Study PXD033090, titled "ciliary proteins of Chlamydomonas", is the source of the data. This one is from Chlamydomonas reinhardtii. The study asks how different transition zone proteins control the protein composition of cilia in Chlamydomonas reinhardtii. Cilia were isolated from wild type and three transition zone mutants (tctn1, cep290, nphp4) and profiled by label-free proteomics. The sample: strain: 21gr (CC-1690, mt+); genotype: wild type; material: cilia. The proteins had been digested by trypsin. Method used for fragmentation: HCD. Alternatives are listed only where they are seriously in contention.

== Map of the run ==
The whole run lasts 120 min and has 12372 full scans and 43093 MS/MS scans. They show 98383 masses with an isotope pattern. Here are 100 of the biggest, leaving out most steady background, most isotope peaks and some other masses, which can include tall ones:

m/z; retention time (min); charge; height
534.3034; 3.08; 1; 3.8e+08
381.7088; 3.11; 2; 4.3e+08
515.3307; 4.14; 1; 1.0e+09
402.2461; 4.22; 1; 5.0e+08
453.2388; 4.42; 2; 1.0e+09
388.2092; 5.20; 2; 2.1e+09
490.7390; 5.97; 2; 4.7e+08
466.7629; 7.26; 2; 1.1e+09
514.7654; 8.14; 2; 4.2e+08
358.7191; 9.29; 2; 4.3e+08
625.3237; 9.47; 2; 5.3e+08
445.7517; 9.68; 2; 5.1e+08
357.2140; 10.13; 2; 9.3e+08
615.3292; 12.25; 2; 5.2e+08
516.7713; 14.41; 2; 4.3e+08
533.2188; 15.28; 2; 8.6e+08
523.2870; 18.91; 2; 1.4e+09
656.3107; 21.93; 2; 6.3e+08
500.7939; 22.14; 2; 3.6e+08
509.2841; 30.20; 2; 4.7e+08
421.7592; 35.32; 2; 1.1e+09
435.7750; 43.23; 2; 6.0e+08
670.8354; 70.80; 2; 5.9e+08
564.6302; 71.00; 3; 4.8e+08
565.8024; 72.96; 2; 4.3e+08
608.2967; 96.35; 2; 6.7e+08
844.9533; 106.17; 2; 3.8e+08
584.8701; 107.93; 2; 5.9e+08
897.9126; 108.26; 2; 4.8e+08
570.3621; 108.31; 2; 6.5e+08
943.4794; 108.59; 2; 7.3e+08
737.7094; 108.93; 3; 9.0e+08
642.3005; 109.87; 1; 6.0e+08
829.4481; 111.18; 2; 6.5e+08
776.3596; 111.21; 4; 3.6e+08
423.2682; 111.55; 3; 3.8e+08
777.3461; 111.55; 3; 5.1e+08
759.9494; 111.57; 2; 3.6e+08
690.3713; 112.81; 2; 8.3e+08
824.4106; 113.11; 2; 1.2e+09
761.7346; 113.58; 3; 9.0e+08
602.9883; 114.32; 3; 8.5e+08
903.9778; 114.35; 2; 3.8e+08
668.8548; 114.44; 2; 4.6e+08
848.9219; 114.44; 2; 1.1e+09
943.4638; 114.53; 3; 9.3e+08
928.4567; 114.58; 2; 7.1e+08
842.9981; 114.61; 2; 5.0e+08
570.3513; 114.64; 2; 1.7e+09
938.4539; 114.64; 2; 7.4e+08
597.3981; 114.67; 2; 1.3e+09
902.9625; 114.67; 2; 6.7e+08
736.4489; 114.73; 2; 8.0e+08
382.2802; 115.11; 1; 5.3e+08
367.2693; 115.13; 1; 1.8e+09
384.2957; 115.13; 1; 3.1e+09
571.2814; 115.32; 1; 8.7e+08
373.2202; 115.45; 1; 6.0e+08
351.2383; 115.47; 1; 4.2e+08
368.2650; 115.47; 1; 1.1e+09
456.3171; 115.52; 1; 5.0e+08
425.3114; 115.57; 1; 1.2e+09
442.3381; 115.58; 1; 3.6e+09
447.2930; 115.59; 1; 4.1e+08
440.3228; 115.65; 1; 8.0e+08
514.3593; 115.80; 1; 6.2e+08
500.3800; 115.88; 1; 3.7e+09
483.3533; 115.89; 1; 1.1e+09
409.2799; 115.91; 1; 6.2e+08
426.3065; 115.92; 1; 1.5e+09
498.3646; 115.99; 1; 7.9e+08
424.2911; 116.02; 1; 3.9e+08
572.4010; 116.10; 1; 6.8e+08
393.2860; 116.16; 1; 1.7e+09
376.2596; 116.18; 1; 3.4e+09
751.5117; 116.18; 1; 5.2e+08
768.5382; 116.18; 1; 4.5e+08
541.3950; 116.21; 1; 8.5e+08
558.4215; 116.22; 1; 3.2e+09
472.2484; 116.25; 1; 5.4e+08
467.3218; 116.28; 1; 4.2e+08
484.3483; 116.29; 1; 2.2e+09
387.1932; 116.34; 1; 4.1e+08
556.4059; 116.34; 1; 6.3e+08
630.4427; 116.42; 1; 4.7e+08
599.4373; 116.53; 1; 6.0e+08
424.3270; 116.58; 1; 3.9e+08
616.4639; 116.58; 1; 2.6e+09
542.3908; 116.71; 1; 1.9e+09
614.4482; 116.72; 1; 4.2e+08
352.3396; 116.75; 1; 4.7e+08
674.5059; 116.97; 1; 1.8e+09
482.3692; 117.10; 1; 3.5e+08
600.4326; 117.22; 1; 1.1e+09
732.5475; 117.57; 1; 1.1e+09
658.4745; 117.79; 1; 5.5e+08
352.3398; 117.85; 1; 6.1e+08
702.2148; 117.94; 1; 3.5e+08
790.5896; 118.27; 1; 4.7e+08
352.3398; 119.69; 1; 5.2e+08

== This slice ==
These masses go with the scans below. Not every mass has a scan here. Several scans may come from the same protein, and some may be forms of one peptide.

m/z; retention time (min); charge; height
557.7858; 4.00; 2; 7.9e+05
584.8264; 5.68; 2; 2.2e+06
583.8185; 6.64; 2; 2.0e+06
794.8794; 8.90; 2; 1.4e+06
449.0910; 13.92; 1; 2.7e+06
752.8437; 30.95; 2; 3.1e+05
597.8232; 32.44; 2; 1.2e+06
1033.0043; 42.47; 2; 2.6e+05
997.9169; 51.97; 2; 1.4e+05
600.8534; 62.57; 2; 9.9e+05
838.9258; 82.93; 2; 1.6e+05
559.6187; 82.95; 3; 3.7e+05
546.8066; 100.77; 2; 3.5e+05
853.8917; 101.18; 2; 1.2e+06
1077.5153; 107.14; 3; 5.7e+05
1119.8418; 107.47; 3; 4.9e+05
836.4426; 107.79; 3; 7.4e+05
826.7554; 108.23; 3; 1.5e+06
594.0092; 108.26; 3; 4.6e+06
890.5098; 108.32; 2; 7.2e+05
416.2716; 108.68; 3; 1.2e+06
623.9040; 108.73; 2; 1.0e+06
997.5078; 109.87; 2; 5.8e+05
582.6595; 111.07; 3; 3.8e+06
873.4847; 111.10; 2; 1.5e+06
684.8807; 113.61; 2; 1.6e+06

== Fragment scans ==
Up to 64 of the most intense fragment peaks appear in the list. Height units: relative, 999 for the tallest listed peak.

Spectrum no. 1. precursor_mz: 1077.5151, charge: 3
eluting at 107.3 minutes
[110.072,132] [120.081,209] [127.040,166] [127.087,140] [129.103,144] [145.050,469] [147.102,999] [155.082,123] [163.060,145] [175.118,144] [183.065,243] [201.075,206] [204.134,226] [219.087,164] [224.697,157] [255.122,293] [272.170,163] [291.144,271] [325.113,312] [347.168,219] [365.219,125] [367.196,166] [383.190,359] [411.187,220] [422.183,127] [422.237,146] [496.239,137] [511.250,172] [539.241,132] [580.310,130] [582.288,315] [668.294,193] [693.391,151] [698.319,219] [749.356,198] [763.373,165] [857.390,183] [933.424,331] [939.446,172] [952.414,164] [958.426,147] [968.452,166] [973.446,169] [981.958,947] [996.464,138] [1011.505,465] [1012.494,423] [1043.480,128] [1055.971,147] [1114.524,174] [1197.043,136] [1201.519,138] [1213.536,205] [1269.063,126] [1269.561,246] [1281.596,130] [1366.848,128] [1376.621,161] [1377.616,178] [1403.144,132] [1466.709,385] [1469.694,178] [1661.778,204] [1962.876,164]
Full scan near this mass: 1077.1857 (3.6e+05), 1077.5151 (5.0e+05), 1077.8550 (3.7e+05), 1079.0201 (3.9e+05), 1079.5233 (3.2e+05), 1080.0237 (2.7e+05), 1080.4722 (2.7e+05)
Top hit: LSAGPPGIGSPDAFPPPSAHYSDGPTGGQQNPR picked at isotope +1
Chance of being right: 90%
Runners-up: -
From: Uncharacterized protein (CHLRE_01g025600v5, A0A2K3E6D0)
Fragment annotation: {"imm. H": 110.07, "imm. F": 120.08, "y1": 175.12, "y2": 272.17, "PPGI internal": 365.22, "PPGIG internal": 422.24, "b7": 580.31, "b8": 693.39, "y18++": 933.42, "y19-NH3++": 973.45, "y19++": 981.96, "y10": 1011.51, "y23++": 1197.04, "y12": 1213.54, "y25++": 1269.06, "y25++ isotope": 1269.56, "y13": 1376.62, "y13 isotope": 1377.62, "y19": 1962.88}

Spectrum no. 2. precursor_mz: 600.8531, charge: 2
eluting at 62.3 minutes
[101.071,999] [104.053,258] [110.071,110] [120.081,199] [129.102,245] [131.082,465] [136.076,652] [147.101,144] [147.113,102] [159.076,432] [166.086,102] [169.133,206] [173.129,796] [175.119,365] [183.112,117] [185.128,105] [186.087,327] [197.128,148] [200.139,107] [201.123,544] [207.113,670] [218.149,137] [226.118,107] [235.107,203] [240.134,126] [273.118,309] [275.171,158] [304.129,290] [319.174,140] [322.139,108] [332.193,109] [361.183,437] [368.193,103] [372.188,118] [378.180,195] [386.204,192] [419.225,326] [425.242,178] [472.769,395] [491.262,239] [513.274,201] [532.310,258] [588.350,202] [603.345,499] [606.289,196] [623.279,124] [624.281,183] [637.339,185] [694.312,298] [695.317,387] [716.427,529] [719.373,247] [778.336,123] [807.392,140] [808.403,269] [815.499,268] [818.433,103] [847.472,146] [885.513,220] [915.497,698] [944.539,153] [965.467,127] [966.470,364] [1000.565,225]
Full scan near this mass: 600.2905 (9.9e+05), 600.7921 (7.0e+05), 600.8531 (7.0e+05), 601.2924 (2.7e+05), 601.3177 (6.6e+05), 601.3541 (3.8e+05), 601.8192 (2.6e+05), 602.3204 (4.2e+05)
Top hit: LSGQVLALSNAK
Chance of being right: 99%
Runners-up: -
From: Uncharacterized protein (CHLRE_01g025600v5, A0A2K3E6D0)
Fragment annotation: {"imm. Q": 101.07, "y1-H2O": 129.10, "y1": 147.11, "a2": 173.13, "b2-H2O": 183.11, "y2-H2O": 200.14, "b2": 201.12, "y2": 218.15, "b3-H2O": 240.13, "SGQ internal": 273.12, "y3": 332.19, "b4-H2O": 368.19, "SGQV internal": 372.19, "b4": 386.20, "y4": 419.23, "y5": 532.31, "y6": 603.35, "y7": 716.43, "y8": 815.50}
Looks chimeric with: AYSALAFDGER (2+, m/z 600.29): y1 175.12, b2 235.11, b3 322.14, y3 361.18, y5 623.28, y6 694.31, y9 965.47

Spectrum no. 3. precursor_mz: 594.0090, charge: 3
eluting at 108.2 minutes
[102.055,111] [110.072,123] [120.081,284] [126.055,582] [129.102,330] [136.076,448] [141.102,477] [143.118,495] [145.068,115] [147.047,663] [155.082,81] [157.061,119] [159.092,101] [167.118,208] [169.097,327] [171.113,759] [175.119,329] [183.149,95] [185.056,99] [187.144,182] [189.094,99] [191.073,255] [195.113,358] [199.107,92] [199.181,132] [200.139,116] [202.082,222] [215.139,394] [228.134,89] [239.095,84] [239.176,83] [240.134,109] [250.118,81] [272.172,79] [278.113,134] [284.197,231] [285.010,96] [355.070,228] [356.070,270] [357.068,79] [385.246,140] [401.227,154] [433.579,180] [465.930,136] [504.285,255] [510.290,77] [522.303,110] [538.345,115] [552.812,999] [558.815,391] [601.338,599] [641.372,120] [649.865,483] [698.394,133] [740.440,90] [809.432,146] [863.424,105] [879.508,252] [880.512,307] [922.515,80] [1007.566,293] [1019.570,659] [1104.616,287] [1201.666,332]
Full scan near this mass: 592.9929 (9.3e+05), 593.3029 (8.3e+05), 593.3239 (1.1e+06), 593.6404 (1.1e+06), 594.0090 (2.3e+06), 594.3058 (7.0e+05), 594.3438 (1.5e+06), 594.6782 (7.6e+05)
Top hit: AVLTPPPPPATAEHLLR
Chance of being right: 99%
Runners-up: -
From: Uncharacterized protein (CHLRE_01g025600v5, A0A2K3E6D0)
Fragment annotation: {"imm. E": 102.06, "imm. H": 110.07, "a2": 143.12, "b2": 171.11, "y1": 175.12, "b3": 284.20, "b4": 385.25, "y9++": 504.29, "y4": 538.35, "y10++": 552.81, "y11++": 601.34, "y12++": 649.87, "y13++": 698.39, "y9": 1007.57, "y10": 1104.62, "y11": 1201.67}

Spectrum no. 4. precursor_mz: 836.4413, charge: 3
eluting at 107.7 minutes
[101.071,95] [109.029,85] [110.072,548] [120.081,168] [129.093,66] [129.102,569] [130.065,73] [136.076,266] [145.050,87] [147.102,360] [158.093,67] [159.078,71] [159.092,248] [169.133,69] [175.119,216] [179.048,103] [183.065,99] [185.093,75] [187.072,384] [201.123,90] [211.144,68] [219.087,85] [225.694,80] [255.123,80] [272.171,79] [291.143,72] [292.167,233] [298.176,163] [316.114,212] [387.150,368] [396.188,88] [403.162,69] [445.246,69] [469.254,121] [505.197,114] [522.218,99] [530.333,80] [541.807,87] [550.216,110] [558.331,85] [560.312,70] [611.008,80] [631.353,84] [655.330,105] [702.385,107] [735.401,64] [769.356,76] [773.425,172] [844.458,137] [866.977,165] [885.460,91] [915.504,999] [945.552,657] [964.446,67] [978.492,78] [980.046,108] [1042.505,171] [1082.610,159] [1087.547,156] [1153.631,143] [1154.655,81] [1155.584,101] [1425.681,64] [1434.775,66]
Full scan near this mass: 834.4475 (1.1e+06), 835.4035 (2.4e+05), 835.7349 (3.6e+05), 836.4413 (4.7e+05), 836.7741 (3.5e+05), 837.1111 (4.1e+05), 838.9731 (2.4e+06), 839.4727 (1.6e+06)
Top hit: GEEAYKPPGGSPAIAHPLVQVSFR
Chance of being right: 90%
Runners-up: -
From: Uncharacterized protein (CHLRE_09g400850v5, A0A2K3DCU6)
Fragment annotation: {"imm. Q": 101.07, "imm. H": 110.07, "imm. F": 120.08, "imm. Y": 136.08, "y1-NH3": 158.09, "a2": 159.08, "y1": 175.12, "SP internal": 185.09, "b2": 187.07, "PL internal": 211.14, "YK internal": 292.17, "b3": 316.11, "b4": 387.15, "PPGGS internal": 396.19, "a5": 522.22, "y9++": 541.81, "b5": 550.22, "y17++": 866.98, "y18++": 915.50, "y8": 945.55, "y9": 1082.61}

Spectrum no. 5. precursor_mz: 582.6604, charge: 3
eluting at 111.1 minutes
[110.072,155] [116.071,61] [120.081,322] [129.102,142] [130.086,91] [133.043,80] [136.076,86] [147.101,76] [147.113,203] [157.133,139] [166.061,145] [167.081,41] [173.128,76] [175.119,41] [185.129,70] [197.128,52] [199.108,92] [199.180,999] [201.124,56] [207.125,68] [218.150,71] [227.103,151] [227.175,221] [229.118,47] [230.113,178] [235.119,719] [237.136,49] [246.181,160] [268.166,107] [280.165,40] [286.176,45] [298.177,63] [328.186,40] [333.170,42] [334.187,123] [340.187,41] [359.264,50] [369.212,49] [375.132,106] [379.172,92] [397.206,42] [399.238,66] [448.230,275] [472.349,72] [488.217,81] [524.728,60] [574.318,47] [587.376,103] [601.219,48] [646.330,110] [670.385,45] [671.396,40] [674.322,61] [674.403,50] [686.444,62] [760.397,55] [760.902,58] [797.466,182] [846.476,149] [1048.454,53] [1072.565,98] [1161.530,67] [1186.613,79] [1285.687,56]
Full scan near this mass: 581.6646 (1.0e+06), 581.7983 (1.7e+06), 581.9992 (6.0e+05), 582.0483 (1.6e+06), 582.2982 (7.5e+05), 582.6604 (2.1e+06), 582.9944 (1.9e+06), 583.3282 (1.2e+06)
Top hit: LIPHVNPEC[Carbamidomethyl]VDLIVK
Chance of being right: 99%
Runners-up: -
From: Long flagella protein LF4 (LF4, Q7X678)
Fragment annotation: {"imm. H": 110.07, "y1-H2O": 129.10, "y1-NH3": 130.09, "imm. C(cam)": 133.04, "y1": 147.11, "a2": 199.18, "b2": 227.18, "y2": 246.18, "VDL internal": 328.19, "PHV internal": 334.19, "y3": 359.26, "C[Carbamidomethyl]VD internal": 375.13, "PHVN internal": 448.23, "y4": 472.35, "C[Carbamidomethyl]VDL internal": 488.22, "y5": 587.38, "PHVNPE internal": 674.32, "b6": 674.40, "y6": 686.44, "y13++": 760.40, "y13++ isotope": 760.90, "y7": 846.48, "y9": 1072.57, "y10": 1186.61, "y11": 1285.69}

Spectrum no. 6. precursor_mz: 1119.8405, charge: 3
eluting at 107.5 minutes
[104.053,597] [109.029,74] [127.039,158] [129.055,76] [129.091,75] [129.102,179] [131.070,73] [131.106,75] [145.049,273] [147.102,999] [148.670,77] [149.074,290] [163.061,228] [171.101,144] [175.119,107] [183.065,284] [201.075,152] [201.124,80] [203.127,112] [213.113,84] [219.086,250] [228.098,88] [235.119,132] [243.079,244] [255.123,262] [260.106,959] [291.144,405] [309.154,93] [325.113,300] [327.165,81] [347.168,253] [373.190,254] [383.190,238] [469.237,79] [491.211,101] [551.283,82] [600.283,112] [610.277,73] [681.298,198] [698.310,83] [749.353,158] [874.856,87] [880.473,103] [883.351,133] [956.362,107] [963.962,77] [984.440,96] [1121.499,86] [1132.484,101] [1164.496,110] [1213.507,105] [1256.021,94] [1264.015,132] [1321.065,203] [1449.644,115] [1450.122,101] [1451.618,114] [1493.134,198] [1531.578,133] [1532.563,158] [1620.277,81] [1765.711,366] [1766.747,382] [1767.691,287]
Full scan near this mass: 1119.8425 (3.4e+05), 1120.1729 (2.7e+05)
Top hit: MQLSGTVLTTSNSASLPHSC[Carbamidomethyl]SQLC[Carbamidomethyl]DATSSC[Carbamidomethyl]R picked at isotope +1
Chance of being right: 85%
Runners-up: -
From: Uncharacterized protein (CHLRE_09g400850v5, A0A2K3DCU6)
Fragment annotation: {"imm. M": 104.05, "y1": 175.12, "b2-NH3": 243.08, "b2": 260.11, "b3": 373.19, "y4-H2O": 491.21, "b6-H2O": 600.28, "y6": 681.30, "y15-NH3++": 874.86, "y15++": 883.35, "y8": 956.36, "y22++": 1213.51, "y23++": 1264.02, "y13": 1531.58, "y15": 1765.71}

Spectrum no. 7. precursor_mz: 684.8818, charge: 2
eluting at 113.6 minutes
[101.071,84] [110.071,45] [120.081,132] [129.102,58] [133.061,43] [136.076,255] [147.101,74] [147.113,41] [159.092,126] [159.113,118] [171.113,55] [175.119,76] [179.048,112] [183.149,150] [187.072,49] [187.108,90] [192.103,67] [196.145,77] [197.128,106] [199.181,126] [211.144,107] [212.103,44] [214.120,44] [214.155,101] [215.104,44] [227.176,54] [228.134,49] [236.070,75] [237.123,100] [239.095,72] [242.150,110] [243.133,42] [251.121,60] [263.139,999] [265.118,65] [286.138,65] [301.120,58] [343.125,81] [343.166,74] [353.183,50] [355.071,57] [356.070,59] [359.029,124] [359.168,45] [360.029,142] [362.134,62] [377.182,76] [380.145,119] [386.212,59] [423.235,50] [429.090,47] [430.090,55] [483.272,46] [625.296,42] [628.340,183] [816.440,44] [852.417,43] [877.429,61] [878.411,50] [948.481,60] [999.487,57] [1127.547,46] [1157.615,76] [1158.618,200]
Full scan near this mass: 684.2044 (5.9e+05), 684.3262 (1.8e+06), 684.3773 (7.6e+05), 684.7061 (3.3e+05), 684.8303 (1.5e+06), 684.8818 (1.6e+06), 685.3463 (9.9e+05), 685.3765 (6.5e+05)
Top hit: LPPLMYGIGPPGR picked at isotope +1
Chance of being right: 50%
Runners-up: -
From: Uncharacterized protein (CHLRE_01g025600v5, A0A2K3E6D0), if the peptide is right
Fragment annotation: {"imm. Y": 136.08, "y1": 175.12, "a2": 183.15, "b2": 211.14, "y5": 483.27, "y8": 816.44, "y11": 1157.62, "y11 isotope": 1158.62}

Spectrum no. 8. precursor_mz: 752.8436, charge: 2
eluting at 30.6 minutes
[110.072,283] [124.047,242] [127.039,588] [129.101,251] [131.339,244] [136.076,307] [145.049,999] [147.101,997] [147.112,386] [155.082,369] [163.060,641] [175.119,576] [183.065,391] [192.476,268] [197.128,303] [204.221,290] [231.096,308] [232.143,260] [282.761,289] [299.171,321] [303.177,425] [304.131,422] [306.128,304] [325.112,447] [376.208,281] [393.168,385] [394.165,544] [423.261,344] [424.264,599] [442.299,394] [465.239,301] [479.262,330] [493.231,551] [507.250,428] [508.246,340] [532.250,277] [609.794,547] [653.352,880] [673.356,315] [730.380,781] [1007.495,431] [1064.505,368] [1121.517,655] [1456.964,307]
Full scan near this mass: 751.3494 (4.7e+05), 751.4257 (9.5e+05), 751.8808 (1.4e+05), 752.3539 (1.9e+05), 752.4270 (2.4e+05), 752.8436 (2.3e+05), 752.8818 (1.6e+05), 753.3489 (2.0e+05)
Top hit: GDGGPGGGGYGGEALAGR
Chance of being right: 99%
Runners-up: -
From: Uncharacterized protein (CHLRE_01g025600v5, A0A2K3E6D0)
Fragment annotation: {"imm. Y": 136.08, "y1": 175.12, "y2": 232.14, "y3": 303.18, "y14++": 609.79, "y7": 673.36, "y8": 730.38, "y11": 1007.50, "y12": 1064.51, "y13": 1121.52}

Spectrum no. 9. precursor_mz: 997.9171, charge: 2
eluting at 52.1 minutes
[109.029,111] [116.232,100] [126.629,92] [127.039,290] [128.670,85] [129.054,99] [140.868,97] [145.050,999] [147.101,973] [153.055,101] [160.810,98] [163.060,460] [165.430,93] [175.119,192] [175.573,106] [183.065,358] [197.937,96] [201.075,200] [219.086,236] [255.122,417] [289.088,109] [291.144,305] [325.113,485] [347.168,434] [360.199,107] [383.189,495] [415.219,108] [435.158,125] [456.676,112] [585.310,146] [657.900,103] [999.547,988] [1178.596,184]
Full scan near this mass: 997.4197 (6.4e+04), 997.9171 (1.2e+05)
Top hit: not identified

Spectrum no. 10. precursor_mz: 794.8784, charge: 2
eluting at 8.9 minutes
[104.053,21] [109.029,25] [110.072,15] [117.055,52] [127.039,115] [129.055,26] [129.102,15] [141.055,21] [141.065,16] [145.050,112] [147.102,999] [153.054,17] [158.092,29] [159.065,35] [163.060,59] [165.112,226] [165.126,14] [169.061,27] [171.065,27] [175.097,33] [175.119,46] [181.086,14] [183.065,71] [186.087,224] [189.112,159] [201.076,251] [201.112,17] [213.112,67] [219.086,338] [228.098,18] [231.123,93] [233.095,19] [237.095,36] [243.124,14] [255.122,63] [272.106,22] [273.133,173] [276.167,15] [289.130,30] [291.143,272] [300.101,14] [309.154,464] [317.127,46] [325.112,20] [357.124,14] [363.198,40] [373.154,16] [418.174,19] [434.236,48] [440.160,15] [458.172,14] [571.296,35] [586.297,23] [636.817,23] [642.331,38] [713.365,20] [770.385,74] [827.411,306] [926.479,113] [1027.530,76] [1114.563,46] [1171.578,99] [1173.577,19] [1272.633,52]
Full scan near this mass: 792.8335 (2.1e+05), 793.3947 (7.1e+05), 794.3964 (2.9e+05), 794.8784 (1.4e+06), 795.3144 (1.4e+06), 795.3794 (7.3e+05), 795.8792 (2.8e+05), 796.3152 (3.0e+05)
Top hit: ANMTGSTVGGAAHASTR
Chance of being right: 99%
Runners-up: -
From: Long flagella protein LF4 (LF4, Q7X678)
Fragment annotation: {"imm. M": 104.05, "imm. H": 110.07, "a2": 158.09, "b2-NH3": 169.06, "y1": 175.12, "b2": 186.09, "y2": 276.17, "a3": 289.13, "b3-NH3": 300.10, "b3": 317.13, "y3": 363.20, "b4": 418.17, "y4": 434.24, "b5-NH3": 458.17, "y5": 571.30, "y13++": 586.30, "y14++": 636.82, "y6": 642.33, "y7": 713.37, "y8": 770.39, "y9": 827.41, "y10": 926.48, "y11": 1027.53, "y12": 1114.56, "y13": 1171.58, "y14": 1272.63}

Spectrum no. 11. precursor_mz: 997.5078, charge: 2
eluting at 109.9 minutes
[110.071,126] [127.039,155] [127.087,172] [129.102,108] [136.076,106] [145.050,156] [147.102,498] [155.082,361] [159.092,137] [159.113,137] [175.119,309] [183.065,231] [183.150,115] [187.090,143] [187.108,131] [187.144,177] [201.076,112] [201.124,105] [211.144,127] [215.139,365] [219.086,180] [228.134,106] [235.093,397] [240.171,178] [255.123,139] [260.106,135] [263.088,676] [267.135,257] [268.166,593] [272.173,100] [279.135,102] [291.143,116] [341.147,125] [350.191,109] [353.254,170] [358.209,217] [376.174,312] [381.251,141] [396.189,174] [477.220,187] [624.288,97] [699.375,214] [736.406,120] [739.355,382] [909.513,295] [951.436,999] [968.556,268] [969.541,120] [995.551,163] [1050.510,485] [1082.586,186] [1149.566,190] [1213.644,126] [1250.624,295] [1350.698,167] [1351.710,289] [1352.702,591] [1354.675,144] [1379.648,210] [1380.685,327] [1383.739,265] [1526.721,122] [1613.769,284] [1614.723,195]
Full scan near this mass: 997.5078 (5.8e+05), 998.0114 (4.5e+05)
Top hit: GPLISFETVVPDQAGGHGGR
Chance of being right: 99%
Runners-up: -
From: Uncharacterized protein (CHLRE_01g025600v5, A0A2K3E6D0)
Fragment annotation: {"imm. H": 110.07, "a2": 127.09, "b2": 155.08, "y1": 175.12, "a3": 240.17, "b3": 268.17, "PDQ internal": 341.15, "a4": 353.25, "b4": 381.25, "y8": 739.36, "y10": 951.44, "y11": 1050.51, "y12": 1149.57, "y13": 1250.62, "y15": 1526.72, "y16": 1613.77}

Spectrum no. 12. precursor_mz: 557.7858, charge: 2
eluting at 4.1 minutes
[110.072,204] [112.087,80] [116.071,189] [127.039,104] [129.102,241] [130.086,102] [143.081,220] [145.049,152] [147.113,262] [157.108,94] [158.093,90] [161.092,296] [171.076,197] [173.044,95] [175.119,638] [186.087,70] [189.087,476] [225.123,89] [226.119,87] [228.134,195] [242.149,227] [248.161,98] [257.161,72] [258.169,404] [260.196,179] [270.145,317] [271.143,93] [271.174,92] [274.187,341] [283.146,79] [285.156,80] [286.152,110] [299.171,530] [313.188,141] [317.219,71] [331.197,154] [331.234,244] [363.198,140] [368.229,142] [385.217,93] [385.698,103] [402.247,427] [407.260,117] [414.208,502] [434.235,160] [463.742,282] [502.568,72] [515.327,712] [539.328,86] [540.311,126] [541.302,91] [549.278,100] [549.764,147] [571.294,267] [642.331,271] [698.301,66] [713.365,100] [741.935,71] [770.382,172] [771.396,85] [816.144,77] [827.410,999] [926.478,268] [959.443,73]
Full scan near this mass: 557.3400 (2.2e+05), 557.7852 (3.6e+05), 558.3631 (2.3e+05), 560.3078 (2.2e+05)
Relative to scan 10, this peptide measures about 474.19 Da lighter. The peaks in common include that scan's y3, y4, y5, y6, y7, y8, y9 and y10.
Top hit: STVGGAAHASTR
Chance of being right: 99%
Runners-up: -
From: Long flagella protein LF4 (LF4, Q7X678)
Fragment annotation: {"imm. H": 110.07, "imm. R-NH3": 112.09, "AA internal": 143.08, "y1-H2O": 157.11, "y1-NH3": 158.09, "a2": 161.09, "b2-H2O": 171.08, "y1": 175.12, "GGA internal": 186.09, "b2": 189.09, "b3-H2O": 270.15, "VGGA internal": 285.16, "y3": 363.20, "y8++": 385.70, "y9++": 414.21, "y4": 434.24, "y10++": 463.74, "y5": 571.29, "y6": 642.33, "y7": 713.37, "y8": 770.38, "y9": 827.41, "y10": 926.48}

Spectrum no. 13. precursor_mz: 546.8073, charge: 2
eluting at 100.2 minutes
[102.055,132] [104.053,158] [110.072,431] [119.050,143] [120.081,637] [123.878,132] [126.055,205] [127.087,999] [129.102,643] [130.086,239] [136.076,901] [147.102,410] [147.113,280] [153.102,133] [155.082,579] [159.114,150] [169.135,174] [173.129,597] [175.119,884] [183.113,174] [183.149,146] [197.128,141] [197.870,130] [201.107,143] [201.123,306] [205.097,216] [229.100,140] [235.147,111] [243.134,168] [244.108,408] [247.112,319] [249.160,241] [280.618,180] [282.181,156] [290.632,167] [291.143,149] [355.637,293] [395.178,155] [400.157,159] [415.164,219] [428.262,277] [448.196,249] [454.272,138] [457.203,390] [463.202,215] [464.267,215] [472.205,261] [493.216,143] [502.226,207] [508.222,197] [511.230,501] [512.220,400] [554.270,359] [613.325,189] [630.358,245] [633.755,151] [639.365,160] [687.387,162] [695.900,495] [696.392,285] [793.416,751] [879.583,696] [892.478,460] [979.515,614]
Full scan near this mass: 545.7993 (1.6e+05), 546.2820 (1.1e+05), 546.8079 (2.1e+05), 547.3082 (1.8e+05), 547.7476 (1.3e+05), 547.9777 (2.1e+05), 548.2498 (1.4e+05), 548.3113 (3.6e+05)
Top hit: ISVYQLVDR
Chance of being right: 99%
Runners-up: -
From: Uncharacterized protein (CHLRE_09g400850v5, A0A2K3DCU6)
Fragment annotation: {"imm. Y": 136.08, "a2": 173.13, "y1": 175.12, "b2-H2O": 183.11, "b2": 201.12, "b3-H2O": 282.18, "y5-NH3": 613.33, "y5": 630.36, "y6": 793.42, "y7": 892.48, "y8": 979.52}

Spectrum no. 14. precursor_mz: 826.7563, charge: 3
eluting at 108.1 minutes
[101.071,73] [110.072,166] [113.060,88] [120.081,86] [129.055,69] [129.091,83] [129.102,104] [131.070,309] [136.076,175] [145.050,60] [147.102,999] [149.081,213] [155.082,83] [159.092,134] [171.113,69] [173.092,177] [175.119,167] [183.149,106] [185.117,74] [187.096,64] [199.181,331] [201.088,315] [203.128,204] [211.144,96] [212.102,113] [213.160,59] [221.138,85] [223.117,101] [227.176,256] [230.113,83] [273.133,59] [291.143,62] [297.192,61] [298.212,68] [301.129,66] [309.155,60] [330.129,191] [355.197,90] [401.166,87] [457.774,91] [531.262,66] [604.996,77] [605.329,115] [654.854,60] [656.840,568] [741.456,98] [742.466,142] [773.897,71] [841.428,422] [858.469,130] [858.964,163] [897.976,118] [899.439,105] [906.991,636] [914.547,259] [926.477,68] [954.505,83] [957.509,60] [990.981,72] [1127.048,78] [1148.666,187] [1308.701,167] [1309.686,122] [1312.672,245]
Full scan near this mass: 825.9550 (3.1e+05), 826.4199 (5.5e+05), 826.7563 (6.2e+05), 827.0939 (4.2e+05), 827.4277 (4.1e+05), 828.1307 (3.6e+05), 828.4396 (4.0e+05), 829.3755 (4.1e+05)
Top hit: AEEAYTPPGGSPATPHPPVYVALR picked at isotope +1
Chance of being right: 90%
Runners-up: -
From: Uncharacterized protein (CHLRE_09g400850v5, A0A2K3DCU6)
Fragment annotation: {"imm. H": 110.07, "imm. Y": 136.08, "a2": 173.09, "y1": 175.12, "b2": 201.09, "PGG internal": 212.10, "PPGG internal": 309.16, "b3": 330.13, "b4": 401.17, "y8++": 457.77, "y17++": 858.47, "y17++ isotope": 858.96, "y18-H2O++": 897.98, "y18++": 906.99, "y8": 914.55, "y19++": 957.51, "y10": 1148.67}

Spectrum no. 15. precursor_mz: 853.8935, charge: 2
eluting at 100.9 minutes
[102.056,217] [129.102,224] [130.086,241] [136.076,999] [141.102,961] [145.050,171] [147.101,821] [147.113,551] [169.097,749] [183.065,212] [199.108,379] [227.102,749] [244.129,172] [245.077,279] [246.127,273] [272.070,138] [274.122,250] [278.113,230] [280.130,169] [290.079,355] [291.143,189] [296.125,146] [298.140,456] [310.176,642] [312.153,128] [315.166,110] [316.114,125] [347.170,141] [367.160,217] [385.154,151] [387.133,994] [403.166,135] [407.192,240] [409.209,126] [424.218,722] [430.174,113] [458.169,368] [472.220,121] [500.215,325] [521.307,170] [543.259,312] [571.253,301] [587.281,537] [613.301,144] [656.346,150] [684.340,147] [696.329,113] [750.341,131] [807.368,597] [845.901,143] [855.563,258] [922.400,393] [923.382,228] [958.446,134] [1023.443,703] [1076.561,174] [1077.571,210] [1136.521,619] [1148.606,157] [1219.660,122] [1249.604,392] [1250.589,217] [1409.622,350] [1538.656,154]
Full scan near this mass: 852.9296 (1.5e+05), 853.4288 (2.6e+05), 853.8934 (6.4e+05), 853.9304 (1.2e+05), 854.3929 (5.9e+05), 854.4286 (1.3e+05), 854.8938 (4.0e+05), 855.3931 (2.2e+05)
Top hit: APEC[Carbamidomethyl]LLTDGYYNYK
Chance of being right: 99%
Runners-up: -
From: Long flagella protein LF4 (LF4, Q7X678)
Fragment annotation: {"imm. E": 102.06, "y1-H2O": 129.10, "y1-NH3": 130.09, "imm. Y": 136.08, "a2": 141.10, "y1": 147.11, "b2": 169.10, "PE-CO internal": 199.11, "PE internal": 227.10, "C[Carbamidomethyl]L-CO internal": 246.13, "EC[Carbamidomethyl]-H2O internal": 272.07, "C[Carbamidomethyl]L internal": 274.12, "YN internal": 278.11, "b3-H2O": 280.13, "EC[Carbamidomethyl] internal": 290.08, "b3": 298.14, "y2": 310.18, "EC[Carbamidomethyl]L-H2O internal": 385.15, "PEC[Carbamidomethyl] internal": 387.13, "EC[Carbamidomethyl]L internal": 403.17, "y3-NH3": 407.19, "y3": 424.22, "a4": 430.17, "b4": 458.17, "PEC[Carbamidomethyl]L internal": 500.22, "a5": 543.26, "b5": 571.25, "y4": 587.28, "PEC[Carbamidomethyl]LL internal": 613.30, "a6": 656.35, "b6": 684.34, "y11-H2O++": 696.33, "y5": 750.34, "y6": 807.37, "y7": 922.40, "y8": 1023.44, "y9": 1136.52, "y10": 1249.60, "y11": 1409.62, "y12": 1538.66}

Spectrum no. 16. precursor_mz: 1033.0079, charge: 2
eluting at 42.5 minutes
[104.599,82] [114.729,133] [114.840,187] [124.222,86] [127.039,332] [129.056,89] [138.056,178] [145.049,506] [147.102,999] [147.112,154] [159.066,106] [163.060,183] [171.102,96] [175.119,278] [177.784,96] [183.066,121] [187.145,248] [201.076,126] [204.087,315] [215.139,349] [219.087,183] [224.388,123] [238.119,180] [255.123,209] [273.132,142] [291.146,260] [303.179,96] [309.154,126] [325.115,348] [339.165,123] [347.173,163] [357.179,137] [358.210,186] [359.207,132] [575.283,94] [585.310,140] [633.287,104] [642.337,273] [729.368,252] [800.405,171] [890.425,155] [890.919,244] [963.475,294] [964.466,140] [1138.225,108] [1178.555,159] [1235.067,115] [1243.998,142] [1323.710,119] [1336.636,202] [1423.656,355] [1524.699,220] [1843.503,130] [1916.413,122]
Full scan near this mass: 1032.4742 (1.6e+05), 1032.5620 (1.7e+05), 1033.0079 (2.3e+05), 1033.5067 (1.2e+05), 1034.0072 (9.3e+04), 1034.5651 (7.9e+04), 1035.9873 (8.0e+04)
Top hit: TLAPSATSGTSQYASGPGQQR
Chance of being right: 99%
Runners-up: -
From: Uncharacterized protein (CHLRE_09g400850v5, A0A2K3DCU6)
Fragment annotation: {"y1": 175.12, "a2": 187.15, "b2": 215.14, "y2": 303.18, "PSAT internal": 357.18, "y5": 585.31, "b7": 642.34, "b8": 729.37, "y8": 800.41, "y18++": 890.43, "y18++ isotope": 890.92, "y9": 963.48, "y11": 1178.56, "b14": 1336.64, "b15": 1423.66, "y15": 1524.70}

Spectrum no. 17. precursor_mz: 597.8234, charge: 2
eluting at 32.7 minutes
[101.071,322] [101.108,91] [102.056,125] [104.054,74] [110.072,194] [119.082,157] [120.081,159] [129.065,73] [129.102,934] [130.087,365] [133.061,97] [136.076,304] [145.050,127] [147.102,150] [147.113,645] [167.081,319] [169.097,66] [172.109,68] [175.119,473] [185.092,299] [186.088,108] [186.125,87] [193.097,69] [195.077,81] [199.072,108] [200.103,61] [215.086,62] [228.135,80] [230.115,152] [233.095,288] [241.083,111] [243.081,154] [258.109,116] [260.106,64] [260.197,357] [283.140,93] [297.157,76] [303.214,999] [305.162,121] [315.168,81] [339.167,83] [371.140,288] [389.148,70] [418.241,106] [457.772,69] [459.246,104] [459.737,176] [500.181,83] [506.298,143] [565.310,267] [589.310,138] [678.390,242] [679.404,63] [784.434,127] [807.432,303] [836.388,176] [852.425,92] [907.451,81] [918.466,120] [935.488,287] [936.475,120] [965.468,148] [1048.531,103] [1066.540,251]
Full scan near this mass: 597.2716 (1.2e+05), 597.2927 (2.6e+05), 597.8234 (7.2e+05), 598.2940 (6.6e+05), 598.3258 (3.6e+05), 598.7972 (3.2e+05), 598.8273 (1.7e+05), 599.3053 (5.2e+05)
Top hit: KGEGTFSEVLK
Chance of being right: 99%
Runners-up: -
From: Long flagella protein LF4 (LF4, Q7X678)
Fragment annotation: {"a1": 101.11, "imm. E": 102.06, "imm. F": 120.08, "y1-H2O": 129.10, "y1-NH3": 130.09, "y1": 147.11, "b2-NH3": 169.10, "b2": 186.13, "y2": 260.20, "b3-H2O": 297.16, "b3": 315.17, "prec-NH3++": 589.31, "b8": 836.39, "b10": 1048.53, "y10": 1066.54}

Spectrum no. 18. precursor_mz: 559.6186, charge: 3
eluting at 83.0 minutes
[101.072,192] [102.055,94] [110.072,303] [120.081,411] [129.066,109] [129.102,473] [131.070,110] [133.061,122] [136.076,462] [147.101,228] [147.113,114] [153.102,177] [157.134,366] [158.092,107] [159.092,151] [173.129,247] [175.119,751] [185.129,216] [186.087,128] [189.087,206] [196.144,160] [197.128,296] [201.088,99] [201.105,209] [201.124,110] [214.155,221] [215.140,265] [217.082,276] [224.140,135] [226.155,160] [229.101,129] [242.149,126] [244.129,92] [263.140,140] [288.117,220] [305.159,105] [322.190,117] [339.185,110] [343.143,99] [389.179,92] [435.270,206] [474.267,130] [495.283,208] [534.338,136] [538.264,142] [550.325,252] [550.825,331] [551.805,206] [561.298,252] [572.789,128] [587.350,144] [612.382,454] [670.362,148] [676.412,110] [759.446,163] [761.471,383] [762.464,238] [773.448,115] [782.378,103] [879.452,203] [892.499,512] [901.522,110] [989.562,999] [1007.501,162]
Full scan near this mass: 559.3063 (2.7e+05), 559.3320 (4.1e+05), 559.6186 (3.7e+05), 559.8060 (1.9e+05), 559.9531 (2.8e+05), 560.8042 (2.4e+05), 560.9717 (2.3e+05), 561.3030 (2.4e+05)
Top hit: LAGQYHDTDQLLFR
Chance of being right: 99%
Runners-up: -
From: Uncharacterized protein (CHLRE_09g400850v5, A0A2K3DCU6)
Fragment annotation: {"imm. Q": 101.07, "imm. H": 110.07, "imm. F": 120.08, "imm. Y": 136.08, "a2": 157.13, "y1-NH3": 158.09, "y1": 175.12, "b2": 185.13, "a3": 214.16, "b3-H2O": 224.14, "b3": 242.15, "y2-NH3": 305.16, "y2": 322.19, "y3": 435.27, "y9++": 572.79, "y5": 676.41, "y13++": 782.38, "y8": 1007.50}

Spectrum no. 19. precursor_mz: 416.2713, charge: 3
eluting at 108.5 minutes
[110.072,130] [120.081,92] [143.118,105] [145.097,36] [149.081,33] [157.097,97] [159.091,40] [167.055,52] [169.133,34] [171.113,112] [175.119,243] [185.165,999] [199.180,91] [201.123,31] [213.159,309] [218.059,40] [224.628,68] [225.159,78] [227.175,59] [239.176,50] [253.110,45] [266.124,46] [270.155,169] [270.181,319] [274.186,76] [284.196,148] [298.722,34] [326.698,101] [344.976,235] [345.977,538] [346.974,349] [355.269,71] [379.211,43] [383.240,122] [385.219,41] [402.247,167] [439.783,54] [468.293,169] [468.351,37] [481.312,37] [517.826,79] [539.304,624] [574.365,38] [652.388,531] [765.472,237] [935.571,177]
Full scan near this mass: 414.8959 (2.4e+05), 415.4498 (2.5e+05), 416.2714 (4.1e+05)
Top hit: VLVGLLLHQVR
Chance of being right: 99%
Runners-up: -
From: Uncharacterized protein (CHLRE_09g400850v5, A0A2K3DCU6)
Fragment annotation: {"imm. H": 110.07, "GL-CO internal": 143.12, "VG internal": 157.10, "GL internal": 171.11, "y1": 175.12, "a2": 185.17, "LL-CO internal": 199.18, "b2": 213.16, "LL internal": 227.18, "HQ internal": 266.12, "y4++": 270.16, "LVG internal": 270.18, "y2": 274.19, "GLL internal": 284.20, "y5++": 326.70, "LHQ internal": 379.21, "y6++": 383.24, "y3-NH3": 385.22, "y3": 402.25, "y7++": 439.78, "y8++": 468.29, "y9++": 517.83, "y4": 539.30, "y10++": 574.37, "y5": 652.39, "y6": 765.47, "y8": 935.57}

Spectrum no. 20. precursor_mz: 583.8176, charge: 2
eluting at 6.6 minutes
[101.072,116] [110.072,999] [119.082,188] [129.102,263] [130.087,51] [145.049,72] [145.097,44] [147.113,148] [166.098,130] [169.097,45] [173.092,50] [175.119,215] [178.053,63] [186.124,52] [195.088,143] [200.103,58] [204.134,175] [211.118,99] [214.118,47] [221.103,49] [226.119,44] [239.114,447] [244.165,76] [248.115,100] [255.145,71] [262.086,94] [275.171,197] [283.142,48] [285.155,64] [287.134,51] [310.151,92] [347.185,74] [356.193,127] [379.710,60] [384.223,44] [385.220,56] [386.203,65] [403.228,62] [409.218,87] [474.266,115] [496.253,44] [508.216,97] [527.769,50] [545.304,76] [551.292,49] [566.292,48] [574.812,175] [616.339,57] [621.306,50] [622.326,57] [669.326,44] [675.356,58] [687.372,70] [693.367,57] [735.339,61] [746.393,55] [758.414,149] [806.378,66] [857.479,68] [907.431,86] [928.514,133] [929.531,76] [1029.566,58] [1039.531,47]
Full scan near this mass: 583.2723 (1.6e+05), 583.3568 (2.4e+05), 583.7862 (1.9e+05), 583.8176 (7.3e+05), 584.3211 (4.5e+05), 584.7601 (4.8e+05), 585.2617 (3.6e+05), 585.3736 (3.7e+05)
Top hit: HTAVAAAAAQAGK
Chance of being right: 99%
Runners-up: -
From: Uncharacterized protein (CHLRE_09g400850v5, A0A2K3DCU6)
Fragment annotation: {"imm. Q": 101.07, "imm. H": 110.07, "y1-H2O": 129.10, "y1-NH3": 130.09, "TA-CO internal": 145.10, "y1": 147.11, "TA internal": 173.09, "y2-H2O": 186.12, "AQ internal": 200.10, "y2": 204.13, "a2": 211.12, "AAA internal": 214.12, "b2-H2O": 221.10, "b2": 239.11, "y3": 275.17, "AAAA internal": 285.16, "b3": 310.15, "b8++": 347.19, "y9++": 379.71, "y4-H2O": 385.22, "y4-NH3": 386.20, "y4": 403.23, "b4": 409.22, "y5": 474.27, "y6": 545.30, "b6": 551.29, "prec-H2O++": 574.81, "y7": 616.34, "b7": 622.33, "b8-H2O": 675.36, "y8": 687.37, "b8": 693.37, "b9-H2O": 746.39, "y9": 758.41, "y10": 857.48, "y11": 928.51, "y12": 1029.57}

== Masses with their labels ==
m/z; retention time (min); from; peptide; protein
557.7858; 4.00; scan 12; STVGGAAHASTR; LF4
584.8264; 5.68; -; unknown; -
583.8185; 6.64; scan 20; HTAVAAAAAQAGK; Uncharacterized protein (A0A2K3DCU6)
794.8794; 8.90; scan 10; ANMTGSTVGGAAHASTR; LF4
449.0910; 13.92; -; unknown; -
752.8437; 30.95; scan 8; GDGGPGGGGYGGEALAGR; Uncharacterized protein (A0A2K3E6D0)
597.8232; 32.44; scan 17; KGEGTFSEVLK; LF4
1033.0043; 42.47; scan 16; TLAPSATSGTSQYASGPGQQR; Uncharacterized protein (A0A2K3DCU6)
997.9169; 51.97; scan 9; unknown; -
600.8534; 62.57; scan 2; LSGQVLALSNAK; Uncharacterized protein (A0A2K3E6D0)
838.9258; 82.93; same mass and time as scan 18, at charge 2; LAGQYHDTDQLLFR; Uncharacterized protein (A0A2K3DCU6)
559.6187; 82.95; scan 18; LAGQYHDTDQLLFR; Uncharacterized protein (A0A2K3DCU6)
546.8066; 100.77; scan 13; ISVYQLVDR; Uncharacterized protein (A0A2K3DCU6)
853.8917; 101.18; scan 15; APEC[Carbamidomethyl]LLTDGYYNYK; LF4
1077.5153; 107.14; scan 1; LSAGPPGIGSPDAFPPPSAHYSDGPTGGQQNPR picked at isotope +1; Uncharacterized protein (A0A2K3E6D0)
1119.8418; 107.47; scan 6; MQLSGTVLTTSNSASLPHSC[Carbamidomethyl]SQLC[Carbamidomethyl]DATSSC[Carbamidomethyl]R picked at isotope +1; Uncharacterized protein (A0A2K3DCU6)
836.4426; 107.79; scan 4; GEEAYKPPGGSPAIAHPLVQVSFR; Uncharacterized protein (A0A2K3DCU6)
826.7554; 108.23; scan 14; AEEAYTPPGGSPATPHPPVYVALR picked at isotope +1; Uncharacterized protein (A0A2K3DCU6)
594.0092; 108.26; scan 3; AVLTPPPPPATAEHLLR; Uncharacterized protein (A0A2K3E6D0)
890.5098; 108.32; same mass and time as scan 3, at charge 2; AVLTPPPPPATAEHLLR; Uncharacterized protein (A0A2K3E6D0)
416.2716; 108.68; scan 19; VLVGLLLHQVR; Uncharacterized protein (A0A2K3DCU6)
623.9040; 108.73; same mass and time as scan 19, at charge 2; VLVGLLLHQVR; Uncharacterized protein (A0A2K3DCU6)
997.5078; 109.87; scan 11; GPLISFETVVPDQAGGHGGR; Uncharacterized protein (A0A2K3E6D0)
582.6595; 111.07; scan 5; LIPHVNPEC[Carbamidomethyl]VDLIVK; LF4
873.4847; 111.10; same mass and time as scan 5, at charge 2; LIPHVNPEC[Carbamidomethyl]VDLIVK; LF4
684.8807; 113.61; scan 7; LPPLMYGIGPPGR picked at isotope +1 (only a guess); Uncharacterized protein (A0A2K3E6D0), if the peptide is right

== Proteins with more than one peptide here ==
- Scans 1, 2, 3, 8 and 11: 5 peptides of Uncharacterized protein (CHLRE_01g025600v5, A0A2K3E6D0). These scans cover residues 60-71, 84-116, 315-334, 449-465 and 574-591 of its 593 residues. Scan 7 may belong here too.
- Scans 4, 6, 13, 14, 16, 18, 19 and 20: 8 peptides of Uncharacterized protein (CHLRE_09g400850v5, A0A2K3DCU6). These scans cover residues 505-513, 1006-1019, 2946-2966, 3486-3516, 3938-3961, 4585-4608, 7349-7359 and 7604-7616 of its 8145 residues.
- Scans 5, 10, 12, 15 and 17: 5 peptides of Long flagella protein LF4 (LF4, Q7X678). These scans cover residues 10-20, 169-182, 251-265 and 429-445 of its 612 residues.